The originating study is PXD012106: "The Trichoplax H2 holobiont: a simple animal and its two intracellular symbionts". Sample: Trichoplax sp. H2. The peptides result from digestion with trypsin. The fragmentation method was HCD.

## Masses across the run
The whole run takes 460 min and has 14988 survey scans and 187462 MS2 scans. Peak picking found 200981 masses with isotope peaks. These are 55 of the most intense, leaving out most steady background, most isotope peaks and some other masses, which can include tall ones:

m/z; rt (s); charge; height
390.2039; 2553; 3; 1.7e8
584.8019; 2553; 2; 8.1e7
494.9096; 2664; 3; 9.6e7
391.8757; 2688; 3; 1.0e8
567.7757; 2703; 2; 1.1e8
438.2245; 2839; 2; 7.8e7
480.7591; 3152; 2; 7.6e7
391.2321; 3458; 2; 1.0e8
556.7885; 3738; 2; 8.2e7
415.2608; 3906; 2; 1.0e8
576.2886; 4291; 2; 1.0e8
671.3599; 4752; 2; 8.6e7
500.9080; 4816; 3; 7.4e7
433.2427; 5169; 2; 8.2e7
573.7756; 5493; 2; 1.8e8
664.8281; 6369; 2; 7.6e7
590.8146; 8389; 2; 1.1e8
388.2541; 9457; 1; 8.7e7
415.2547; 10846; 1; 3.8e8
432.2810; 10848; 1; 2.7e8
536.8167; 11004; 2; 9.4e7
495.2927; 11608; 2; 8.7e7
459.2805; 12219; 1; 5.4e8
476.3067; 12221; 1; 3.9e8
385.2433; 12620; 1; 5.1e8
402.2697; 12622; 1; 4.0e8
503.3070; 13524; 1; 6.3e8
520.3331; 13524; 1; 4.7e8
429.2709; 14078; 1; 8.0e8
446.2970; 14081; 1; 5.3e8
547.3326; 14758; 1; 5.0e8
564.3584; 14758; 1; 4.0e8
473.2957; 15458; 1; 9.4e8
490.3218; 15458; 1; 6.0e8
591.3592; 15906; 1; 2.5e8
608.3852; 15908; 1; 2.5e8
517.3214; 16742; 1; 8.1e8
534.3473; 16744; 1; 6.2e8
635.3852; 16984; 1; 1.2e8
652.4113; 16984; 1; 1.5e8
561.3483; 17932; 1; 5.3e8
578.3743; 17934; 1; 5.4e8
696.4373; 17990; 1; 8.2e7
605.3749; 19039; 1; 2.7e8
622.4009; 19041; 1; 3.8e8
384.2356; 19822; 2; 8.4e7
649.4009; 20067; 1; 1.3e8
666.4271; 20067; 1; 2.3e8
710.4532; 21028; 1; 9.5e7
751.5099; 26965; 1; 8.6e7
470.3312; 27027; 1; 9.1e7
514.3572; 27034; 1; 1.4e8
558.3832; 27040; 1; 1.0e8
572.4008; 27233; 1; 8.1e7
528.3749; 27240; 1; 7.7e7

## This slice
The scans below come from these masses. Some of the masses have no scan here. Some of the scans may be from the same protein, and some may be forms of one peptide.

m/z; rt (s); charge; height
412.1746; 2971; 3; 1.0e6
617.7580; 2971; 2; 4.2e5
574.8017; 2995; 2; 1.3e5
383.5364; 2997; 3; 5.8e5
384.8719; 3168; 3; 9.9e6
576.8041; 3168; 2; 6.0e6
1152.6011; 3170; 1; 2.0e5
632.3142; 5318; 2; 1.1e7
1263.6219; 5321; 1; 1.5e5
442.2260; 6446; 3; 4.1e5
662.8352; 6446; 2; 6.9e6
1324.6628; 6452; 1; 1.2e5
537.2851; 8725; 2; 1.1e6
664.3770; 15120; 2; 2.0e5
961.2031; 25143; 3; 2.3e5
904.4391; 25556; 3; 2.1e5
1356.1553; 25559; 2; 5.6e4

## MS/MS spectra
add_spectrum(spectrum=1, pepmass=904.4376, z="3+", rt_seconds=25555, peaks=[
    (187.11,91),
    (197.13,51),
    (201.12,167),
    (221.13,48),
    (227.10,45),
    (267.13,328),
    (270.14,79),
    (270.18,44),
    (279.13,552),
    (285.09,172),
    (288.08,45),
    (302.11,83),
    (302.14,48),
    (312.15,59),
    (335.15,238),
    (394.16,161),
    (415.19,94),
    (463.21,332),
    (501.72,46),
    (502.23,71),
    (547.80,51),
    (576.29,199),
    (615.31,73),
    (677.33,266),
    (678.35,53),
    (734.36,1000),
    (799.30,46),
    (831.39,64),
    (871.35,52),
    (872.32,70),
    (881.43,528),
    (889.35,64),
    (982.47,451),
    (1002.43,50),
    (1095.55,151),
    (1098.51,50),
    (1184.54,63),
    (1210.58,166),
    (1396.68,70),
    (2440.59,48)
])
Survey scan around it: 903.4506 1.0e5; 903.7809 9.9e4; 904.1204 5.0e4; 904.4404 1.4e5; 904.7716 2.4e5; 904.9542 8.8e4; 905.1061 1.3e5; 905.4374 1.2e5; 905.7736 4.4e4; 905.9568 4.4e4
Peptide: SVDGDNTEAILSLWDLTFGTLQC[+57.0215]R
Reliability: 99%
Not ruled out: nothing close
Protein: Nucleolar protein 11 (TRIADDRAFT_53635, B3RPR4, Trichoplax adhaerens)
Marked peaks: 187.11 -> b2; 201.12 -> internal LS; 288.08 -> internal DGD; 302.14 -> b3; 335.15 -> y2; 463.21 -> y3; 502.23 -> internal SLWD; 576.29 -> y4; 677.33 -> y5; 734.36 -> y6; 871.35 -> b9-H2O; 872.32 -> b9-NH3; 881.43 -> y7; 889.35 -> b9; 982.47 -> y8; 1002.43 -> b10; 1095.55 -> y9; 1098.51 -> b11-NH3; 1184.54 -> b12-H2O; 1210.58 -> y10; 1396.68 -> y11

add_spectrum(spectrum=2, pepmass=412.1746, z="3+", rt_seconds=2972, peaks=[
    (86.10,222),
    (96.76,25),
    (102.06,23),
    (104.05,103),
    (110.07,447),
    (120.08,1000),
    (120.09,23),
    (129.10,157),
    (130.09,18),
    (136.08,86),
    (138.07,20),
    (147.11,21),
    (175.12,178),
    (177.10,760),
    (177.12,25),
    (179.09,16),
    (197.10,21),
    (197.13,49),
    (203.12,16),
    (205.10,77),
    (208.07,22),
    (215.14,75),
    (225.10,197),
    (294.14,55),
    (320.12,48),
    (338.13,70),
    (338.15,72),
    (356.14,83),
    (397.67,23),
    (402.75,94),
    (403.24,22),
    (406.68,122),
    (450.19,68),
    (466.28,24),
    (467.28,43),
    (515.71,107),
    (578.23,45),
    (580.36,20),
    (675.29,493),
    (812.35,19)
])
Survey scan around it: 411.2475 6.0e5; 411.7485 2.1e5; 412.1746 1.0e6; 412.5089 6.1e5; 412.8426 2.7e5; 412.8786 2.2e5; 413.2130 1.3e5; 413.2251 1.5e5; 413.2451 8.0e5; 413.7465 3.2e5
Peptide: GFMSHPQC[+57.0215]DR
Reliability: 99%
Not ruled out: nothing close
Protein: dihydrofolate reductase (TRIADDRAFT_52382, B3RI81, Trichoplax adhaerens)
Marked peaks: 104.05 -> imm M; 110.07 -> imm H; 120.08 -> imm F; 175.12 -> y1; 177.10 -> a2; 197.10 -> internal SH-CO; 205.10 -> b2; 225.10 -> internal SH; 338.13 -> internal MSH-H2O; 338.15 -> y5^2; 356.14 -> internal MSH; 397.67 -> y6-H2O^2; 406.68 -> y6^2; 450.19 -> y7^2; 515.71 -> y8^2; 578.23 -> y4; 675.29 -> y5; 812.35 -> y6

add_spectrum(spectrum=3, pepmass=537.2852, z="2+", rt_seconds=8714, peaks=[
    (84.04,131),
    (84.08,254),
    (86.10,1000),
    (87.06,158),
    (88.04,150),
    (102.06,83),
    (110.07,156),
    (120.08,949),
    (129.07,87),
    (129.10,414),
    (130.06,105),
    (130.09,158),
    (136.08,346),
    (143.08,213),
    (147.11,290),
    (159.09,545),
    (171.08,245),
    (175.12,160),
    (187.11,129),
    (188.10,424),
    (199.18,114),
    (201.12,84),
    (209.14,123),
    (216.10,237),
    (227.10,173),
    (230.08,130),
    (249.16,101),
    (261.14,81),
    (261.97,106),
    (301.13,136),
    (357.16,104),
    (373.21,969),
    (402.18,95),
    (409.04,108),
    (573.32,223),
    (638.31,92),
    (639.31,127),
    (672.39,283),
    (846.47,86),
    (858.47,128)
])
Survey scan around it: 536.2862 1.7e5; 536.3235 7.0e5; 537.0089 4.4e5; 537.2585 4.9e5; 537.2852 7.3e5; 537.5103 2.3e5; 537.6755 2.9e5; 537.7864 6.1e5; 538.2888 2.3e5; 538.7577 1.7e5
Peptide: NTWVSIPEK
Reliability: 99%
Not ruled out: nothing close
Protein: dihydrofolate reductase (TRIADDRAFT_52382, B3RI81, Trichoplax adhaerens)
Marked peaks: 84.04 -> imm E-H2O; 84.08 -> imm K-NH3; 86.10 -> imm L/I; 87.06 -> a1; 102.06 -> imm E; 129.10 -> y1-H2O; 130.09 -> y1-NH3; 147.11 -> y1; 159.09 -> imm W; 187.11 -> internal VS; 188.10 -> a2; 201.12 -> internal SI; 216.10 -> b2; 227.10 -> internal PE; 373.21 -> y3; 402.18 -> b3; 573.32 -> y5; 672.39 -> y6; 858.47 -> y7

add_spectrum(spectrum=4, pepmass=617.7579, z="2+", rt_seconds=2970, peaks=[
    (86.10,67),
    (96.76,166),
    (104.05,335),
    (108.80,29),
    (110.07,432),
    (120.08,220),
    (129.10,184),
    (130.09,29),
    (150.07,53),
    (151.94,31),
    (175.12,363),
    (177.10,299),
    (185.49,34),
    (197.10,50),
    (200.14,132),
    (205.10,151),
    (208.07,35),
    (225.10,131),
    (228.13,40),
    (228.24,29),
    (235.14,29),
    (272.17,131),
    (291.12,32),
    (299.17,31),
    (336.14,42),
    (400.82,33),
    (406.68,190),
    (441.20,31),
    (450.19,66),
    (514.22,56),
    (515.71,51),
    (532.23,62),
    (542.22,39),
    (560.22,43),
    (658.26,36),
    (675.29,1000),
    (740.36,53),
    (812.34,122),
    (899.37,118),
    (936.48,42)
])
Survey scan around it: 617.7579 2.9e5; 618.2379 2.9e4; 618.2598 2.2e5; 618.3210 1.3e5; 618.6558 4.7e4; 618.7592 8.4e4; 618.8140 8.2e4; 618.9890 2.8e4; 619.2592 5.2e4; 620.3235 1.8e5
The same neutral mass as scan 2, in a different charge state and at about the same time. The peaks in common include that scan's b2, y1, y5, y6, y6^2, y7^2 and y8^2.
Peptide: GFMSHPQC[+57.0215]DR
Reliability: 99%
Not ruled out: nothing close
Protein: dihydrofolate reductase (TRIADDRAFT_52382, B3RI81, Trichoplax adhaerens)
Marked peaks: 104.05 -> imm M; 110.07 -> imm H; 120.08 -> imm F; 175.12 -> y1; 177.10 -> a2; 197.10 -> internal SH-CO; 205.10 -> b2; 225.10 -> internal SH; 336.14 -> b3; 406.68 -> y6^2; 441.20 -> y7-H2O^2; 450.19 -> y7^2; 515.71 -> y8^2; 532.23 -> a5; 542.22 -> b5-H2O; 560.22 -> b5; 658.26 -> y5-NH3; 675.29 -> y5; 812.34 -> y6; 899.37 -> y7

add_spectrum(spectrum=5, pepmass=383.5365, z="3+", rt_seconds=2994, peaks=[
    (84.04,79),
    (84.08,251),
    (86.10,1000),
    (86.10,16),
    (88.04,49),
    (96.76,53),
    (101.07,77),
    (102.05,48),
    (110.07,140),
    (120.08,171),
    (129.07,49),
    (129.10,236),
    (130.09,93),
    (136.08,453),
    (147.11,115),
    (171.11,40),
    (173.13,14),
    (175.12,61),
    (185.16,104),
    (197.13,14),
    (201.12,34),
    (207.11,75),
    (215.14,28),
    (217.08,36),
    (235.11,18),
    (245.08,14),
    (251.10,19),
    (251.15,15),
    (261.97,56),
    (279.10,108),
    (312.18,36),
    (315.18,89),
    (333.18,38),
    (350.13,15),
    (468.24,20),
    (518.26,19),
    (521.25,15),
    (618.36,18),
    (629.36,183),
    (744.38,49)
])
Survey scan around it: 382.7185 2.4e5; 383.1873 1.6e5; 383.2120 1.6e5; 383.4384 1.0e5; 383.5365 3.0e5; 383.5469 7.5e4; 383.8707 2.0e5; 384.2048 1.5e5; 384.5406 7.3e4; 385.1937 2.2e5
Peptide: IGAYDPAKGEK
Reliability: 99%
Not ruled out: nothing close
Protein: NLE domain-containing protein (TRIADDRAFT_28728, B3S4C8, Trichoplax adhaerens)
Marked peaks: 84.04 -> imm E-H2O; 84.08 -> imm K-NH3; 86.10 -> imm L/I; 88.04 -> imm D; 101.07 -> internal GA-CO; 102.05 -> imm E; 129.07 -> internal GA; 129.10 -> y1-H2O; 130.09 -> y1-NH3; 136.08 -> imm Y; 147.11 -> y1; 171.11 -> b2; 207.11 -> internal AY-CO; 235.11 -> internal AY; 251.10 -> internal YD-CO; 279.10 -> internal YD; 315.18 -> y6^2; 333.18 -> y3; 350.13 -> internal AYD; 518.26 -> y10^2; 629.36 -> y6; 744.38 -> y7

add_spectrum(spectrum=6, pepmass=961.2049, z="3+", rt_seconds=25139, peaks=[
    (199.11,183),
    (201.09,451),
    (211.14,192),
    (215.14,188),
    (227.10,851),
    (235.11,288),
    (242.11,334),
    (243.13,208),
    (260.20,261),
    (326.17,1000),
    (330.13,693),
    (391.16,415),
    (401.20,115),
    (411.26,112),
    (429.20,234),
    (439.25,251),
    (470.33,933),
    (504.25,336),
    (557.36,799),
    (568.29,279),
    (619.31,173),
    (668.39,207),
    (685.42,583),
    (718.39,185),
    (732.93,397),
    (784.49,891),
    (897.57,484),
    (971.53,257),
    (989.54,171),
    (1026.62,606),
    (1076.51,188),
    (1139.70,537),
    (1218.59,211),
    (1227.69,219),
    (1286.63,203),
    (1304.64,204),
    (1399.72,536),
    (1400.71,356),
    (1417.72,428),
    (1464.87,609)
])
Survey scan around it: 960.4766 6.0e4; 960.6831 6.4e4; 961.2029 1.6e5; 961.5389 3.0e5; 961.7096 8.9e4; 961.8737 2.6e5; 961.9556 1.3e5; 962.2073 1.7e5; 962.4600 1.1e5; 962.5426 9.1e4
Peptide: AEEVPEGVHVVASIPEVIELVQSPLLK
Reliability: 99%
Not ruled out: nothing close
Protein: dihydrofolate reductase (TRIADDRAFT_52382, B3RI81, Trichoplax adhaerens)
Marked peaks: 199.11 -> internal PE-CO; 201.09 -> b2; 211.14 -> internal IP; 215.14 -> internal IE-CO; 227.10 -> internal PE; 243.13 -> internal IE; 260.20 -> y2; 326.17 -> internal EVP; 330.13 -> b3; 401.20 -> a4; 411.26 -> internal SPLL; 429.20 -> b4; 439.25 -> internal IPEV; 470.33 -> y4; 557.36 -> y5; 568.29 -> internal PEVIE; 619.31 -> internal PEGVHV; 668.39 -> y6-NH3; 685.42 -> y6; 732.93 -> y13^2; 784.49 -> y7; 897.57 -> y8; 1026.62 -> y9; 1139.70 -> y10; 1286.63 -> b13-H2O; 1304.64 -> b13; 1399.72 -> b14-H2O; 1417.72 -> b14; 1464.87 -> y13

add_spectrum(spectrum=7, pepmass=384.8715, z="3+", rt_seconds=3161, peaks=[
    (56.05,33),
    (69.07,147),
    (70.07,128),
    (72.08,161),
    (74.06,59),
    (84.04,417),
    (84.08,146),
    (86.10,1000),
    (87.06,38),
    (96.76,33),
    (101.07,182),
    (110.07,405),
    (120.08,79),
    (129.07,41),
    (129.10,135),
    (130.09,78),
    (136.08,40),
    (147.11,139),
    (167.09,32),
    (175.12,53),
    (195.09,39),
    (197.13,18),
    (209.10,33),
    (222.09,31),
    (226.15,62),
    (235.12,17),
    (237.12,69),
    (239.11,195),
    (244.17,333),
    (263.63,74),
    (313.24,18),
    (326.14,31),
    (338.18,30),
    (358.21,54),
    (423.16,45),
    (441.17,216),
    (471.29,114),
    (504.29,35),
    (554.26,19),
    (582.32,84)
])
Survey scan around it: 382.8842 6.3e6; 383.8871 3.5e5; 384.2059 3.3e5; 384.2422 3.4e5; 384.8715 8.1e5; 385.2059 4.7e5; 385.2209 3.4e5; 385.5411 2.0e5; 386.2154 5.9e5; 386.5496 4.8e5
Peptide: THSDIQLNPK
Reliability: 99%
Not ruled out: nothing close
Protein: V-type proton ATPase subunit a (TRIADDRAFT_63669, B3RPL7, Trichoplax adhaerens)
Marked peaks: 70.07 -> imm P; 74.06 -> y1^2; 84.04 -> imm Q-NH3; 84.08 -> imm K-NH3; 86.10 -> imm L/I; 87.06 -> imm N; 101.07 -> imm Q; 110.07 -> imm H; 129.10 -> y1-H2O; 130.09 -> y1-NH3; 147.11 -> y1; 226.15 -> y2-H2O; 239.11 -> b2; 244.17 -> y2; 326.14 -> b3; 358.21 -> y3; 423.16 -> b4-H2O; 441.17 -> b4; 471.29 -> y4; 554.26 -> b5; 582.32 -> y5-NH3

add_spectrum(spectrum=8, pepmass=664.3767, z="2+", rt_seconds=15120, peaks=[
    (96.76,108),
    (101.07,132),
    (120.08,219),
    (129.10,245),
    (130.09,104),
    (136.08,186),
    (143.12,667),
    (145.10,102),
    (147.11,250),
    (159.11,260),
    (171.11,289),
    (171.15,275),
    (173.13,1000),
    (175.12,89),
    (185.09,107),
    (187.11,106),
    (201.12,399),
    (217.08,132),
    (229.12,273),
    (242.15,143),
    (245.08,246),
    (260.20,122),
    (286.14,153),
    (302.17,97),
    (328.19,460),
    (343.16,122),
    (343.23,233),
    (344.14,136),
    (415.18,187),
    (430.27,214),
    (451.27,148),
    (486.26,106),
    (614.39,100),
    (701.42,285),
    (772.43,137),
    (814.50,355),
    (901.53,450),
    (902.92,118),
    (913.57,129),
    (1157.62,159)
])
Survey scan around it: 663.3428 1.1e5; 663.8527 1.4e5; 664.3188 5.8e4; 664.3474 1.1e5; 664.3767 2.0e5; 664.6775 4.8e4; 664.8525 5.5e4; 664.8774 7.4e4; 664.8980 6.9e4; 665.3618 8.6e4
Peptide: AVDEVLSALSPVK
Reliability: 99%
Not ruled out: nothing close
Protein: Nucleolar protein 11 (TRIADDRAFT_53635, B3RPR4, Trichoplax adhaerens)
Marked peaks: 129.10 -> y1-H2O; 130.09 -> y1-NH3; 143.12 -> a2; 147.11 -> y1; 171.11 -> b2; 286.14 -> b3; 343.23 -> y3; 344.14 -> internal VDE; 415.18 -> b4; 430.27 -> y4; 614.39 -> y6; 701.42 -> y7; 814.50 -> y8; 913.57 -> y9; 1157.62 -> y11

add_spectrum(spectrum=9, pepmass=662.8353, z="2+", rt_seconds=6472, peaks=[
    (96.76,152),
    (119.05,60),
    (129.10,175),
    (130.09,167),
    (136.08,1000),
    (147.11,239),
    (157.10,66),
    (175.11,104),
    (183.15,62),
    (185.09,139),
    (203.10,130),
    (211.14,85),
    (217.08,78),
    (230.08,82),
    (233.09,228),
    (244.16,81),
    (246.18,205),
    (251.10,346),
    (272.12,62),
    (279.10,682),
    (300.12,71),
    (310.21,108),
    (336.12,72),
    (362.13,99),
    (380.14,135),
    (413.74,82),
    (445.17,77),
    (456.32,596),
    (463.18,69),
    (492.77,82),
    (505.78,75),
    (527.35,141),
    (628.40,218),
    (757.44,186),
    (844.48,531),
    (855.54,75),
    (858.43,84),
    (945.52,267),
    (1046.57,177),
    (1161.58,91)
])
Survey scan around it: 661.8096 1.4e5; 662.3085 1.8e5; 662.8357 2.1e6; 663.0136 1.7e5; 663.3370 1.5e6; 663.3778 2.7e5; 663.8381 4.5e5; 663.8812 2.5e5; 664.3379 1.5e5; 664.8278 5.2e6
Peptide: YDTTSETAPIVK
Reliability: 99%
Not ruled out: nothing close
Protein: V-type proton ATPase subunit a (TRIADDRAFT_63669, B3RPL7, Trichoplax adhaerens)
Marked peaks: 129.10 -> y1-H2O; 130.09 -> y1-NH3; 136.08 -> imm Y; 147.11 -> y1; 175.11 -> internal TT-CO; 183.15 -> internal PI-CO; 185.09 -> internal TT-H2O; 203.10 -> internal TT; 211.14 -> internal PI; 217.08 -> internal DT; 246.18 -> y2; 251.10 -> a2; 279.10 -> b2; 310.21 -> internal PIV; 362.13 -> b3-H2O; 380.14 -> b3; 413.74 -> y8-H2O^2; 456.32 -> y4; 463.18 -> b4-H2O; 527.35 -> y5; 628.40 -> y6; 757.44 -> y7; 844.48 -> y8; 945.52 -> y9; 1046.57 -> y10; 1161.58 -> y11

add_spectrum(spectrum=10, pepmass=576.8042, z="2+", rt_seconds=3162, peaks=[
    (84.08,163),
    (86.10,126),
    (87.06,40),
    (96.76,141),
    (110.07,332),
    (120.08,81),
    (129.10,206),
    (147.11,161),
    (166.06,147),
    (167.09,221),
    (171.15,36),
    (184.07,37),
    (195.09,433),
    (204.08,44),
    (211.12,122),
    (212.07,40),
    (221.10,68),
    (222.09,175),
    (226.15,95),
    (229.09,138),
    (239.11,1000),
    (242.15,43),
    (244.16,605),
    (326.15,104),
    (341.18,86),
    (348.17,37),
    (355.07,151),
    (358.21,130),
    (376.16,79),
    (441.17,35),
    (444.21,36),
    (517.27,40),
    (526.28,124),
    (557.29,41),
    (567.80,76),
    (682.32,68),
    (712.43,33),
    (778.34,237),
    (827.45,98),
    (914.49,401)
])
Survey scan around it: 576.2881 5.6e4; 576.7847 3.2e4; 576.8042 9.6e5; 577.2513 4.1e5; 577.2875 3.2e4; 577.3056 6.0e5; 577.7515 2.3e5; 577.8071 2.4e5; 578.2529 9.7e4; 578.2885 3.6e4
Same neutral mass as scan 7, at another charge and at about the same time. The peaks in common include scan 7's b2, b3, b4, y1, y2 and y3.
Peptide: THSDIQLNPK
Reliability: 99%
Not ruled out: nothing close
Protein: V-type proton ATPase subunit a (TRIADDRAFT_63669, B3RPL7, Trichoplax adhaerens)
Marked peaks: 84.08 -> imm K-NH3; 86.10 -> imm L/I; 87.06 -> imm N; 110.07 -> imm H; 129.10 -> y1-H2O; 147.11 -> y1; 211.12 -> a2; 221.10 -> b2-H2O; 226.15 -> y2-H2O; 239.11 -> b2; 242.15 -> internal IQ; 244.16 -> y2; 326.15 -> b3; 341.18 -> y3-NH3; 358.21 -> y3; 441.17 -> b4; 444.21 -> internal SDIQ; 517.27 -> y9-H2O^2; 526.28 -> y9^2; 567.80 -> precursor-H2O^2; 682.32 -> b6; 712.43 -> y6; 827.45 -> y7; 914.49 -> y8

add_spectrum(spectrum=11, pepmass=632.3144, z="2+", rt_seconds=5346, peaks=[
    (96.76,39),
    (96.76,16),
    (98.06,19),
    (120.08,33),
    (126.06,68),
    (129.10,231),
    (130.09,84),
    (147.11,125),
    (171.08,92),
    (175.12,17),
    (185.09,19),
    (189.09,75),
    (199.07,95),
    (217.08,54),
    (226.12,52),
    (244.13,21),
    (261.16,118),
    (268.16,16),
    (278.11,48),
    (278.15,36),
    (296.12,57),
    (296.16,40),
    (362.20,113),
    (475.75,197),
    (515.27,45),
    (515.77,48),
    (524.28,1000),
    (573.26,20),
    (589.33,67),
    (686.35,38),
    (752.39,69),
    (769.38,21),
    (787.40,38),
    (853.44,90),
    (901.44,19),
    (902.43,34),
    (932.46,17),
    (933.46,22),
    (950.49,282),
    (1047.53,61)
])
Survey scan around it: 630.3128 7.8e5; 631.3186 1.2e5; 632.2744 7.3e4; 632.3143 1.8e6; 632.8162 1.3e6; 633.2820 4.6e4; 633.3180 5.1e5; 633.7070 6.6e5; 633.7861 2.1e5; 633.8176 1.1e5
Peptide: ESPPTYNITNK
Reliability: 99%
Not ruled out: nothing close
Protein: V-type proton ATPase subunit a (TRIADDRAFT_63669, B3RPL7, Trichoplax adhaerens)
Marked peaks: 129.10 -> y1-H2O; 130.09 -> y1-NH3; 147.11 -> y1; 185.09 -> internal SP; 189.09 -> a2; 199.07 -> b2-H2O; 217.08 -> b2; 244.13 -> y2-NH3; 261.16 -> y2; 278.11 -> internal YN; 278.15 -> internal PPT-H2O; 296.12 -> b3-H2O; 296.16 -> internal PPT; 362.20 -> y3; 475.75 -> y8^2; 515.27 -> y9-H2O^2; 515.77 -> y9-NH3^2; 524.28 -> y9^2; 573.26 -> internal PPTYN; 589.33 -> y5; 686.35 -> internal PPTYNI; 752.39 -> y6; 853.44 -> y7; 902.43 -> b8; 950.49 -> y8

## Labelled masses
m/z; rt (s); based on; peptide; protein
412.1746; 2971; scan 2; GFMSHPQC[+57.0215]DR; dihydrofolate reductase (B3RI81)
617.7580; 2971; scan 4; GFMSHPQC[+57.0215]DR; dihydrofolate reductase (B3RI81)
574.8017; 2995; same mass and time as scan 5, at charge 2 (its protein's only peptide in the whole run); IGAYDPAKGEK; NLE domain-containing protein (B3S4C8) (rests on one peptide)
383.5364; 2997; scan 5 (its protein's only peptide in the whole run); IGAYDPAKGEK; NLE domain-containing protein (B3S4C8) (rests on one peptide)
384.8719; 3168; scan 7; THSDIQLNPK; V-type proton ATPase subunit a (B3RPL7)
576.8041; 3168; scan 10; THSDIQLNPK; V-type proton ATPase subunit a (B3RPL7)
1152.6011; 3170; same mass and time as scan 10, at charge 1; THSDIQLNPK; V-type proton ATPase subunit a (B3RPL7)
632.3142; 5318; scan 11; ESPPTYNITNK; V-type proton ATPase subunit a (B3RPL7)
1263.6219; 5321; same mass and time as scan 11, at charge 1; ESPPTYNITNK; V-type proton ATPase subunit a (B3RPL7)
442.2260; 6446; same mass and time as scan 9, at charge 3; YDTTSETAPIVK; V-type proton ATPase subunit a (B3RPL7)
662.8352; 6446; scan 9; YDTTSETAPIVK; V-type proton ATPase subunit a (B3RPL7)
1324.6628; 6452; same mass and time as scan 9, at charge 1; YDTTSETAPIVK; V-type proton ATPase subunit a (B3RPL7)
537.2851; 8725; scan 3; NTWVSIPEK; dihydrofolate reductase (B3RI81)
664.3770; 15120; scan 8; AVDEVLSALSPVK; Nucleolar protein 11 (B3RPR4)
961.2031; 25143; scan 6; AEEVPEGVHVVASIPEVIELVQSPLLK; dihydrofolate reductase (B3RI81)
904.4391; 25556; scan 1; SVDGDNTEAILSLWDLTFGTLQC[+57.0215]R; Nucleolar protein 11 (B3RPR4)
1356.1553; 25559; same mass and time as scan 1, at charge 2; SVDGDNTEAILSLWDLTFGTLQC[+57.0215]R; Nucleolar protein 11 (B3RPR4)

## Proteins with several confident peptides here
- Scans 1 and 8: 2 peptides of Nucleolar protein 11 (TRIADDRAFT_53635, B3RPR4, Trichoplax adhaerens). These scans cover residues 297-320 and 432-444 of its 674 residues.
- Scans 2, 3, 4 and 6: 3 peptides of dihydrofolate reductase (TRIADDRAFT_52382, B3RI81, Trichoplax adhaerens). These scans cover residues 45-53, 71-97 and 114-123 of its 174 residues.
- Scans 7, 9, 10 and 11: 3 peptides of V-type proton ATPase subunit a (TRIADDRAFT_63669, B3RPL7, Trichoplax adhaerens). These scans cover residues 365-375, 498-507 and 677-688 of its 836 residues.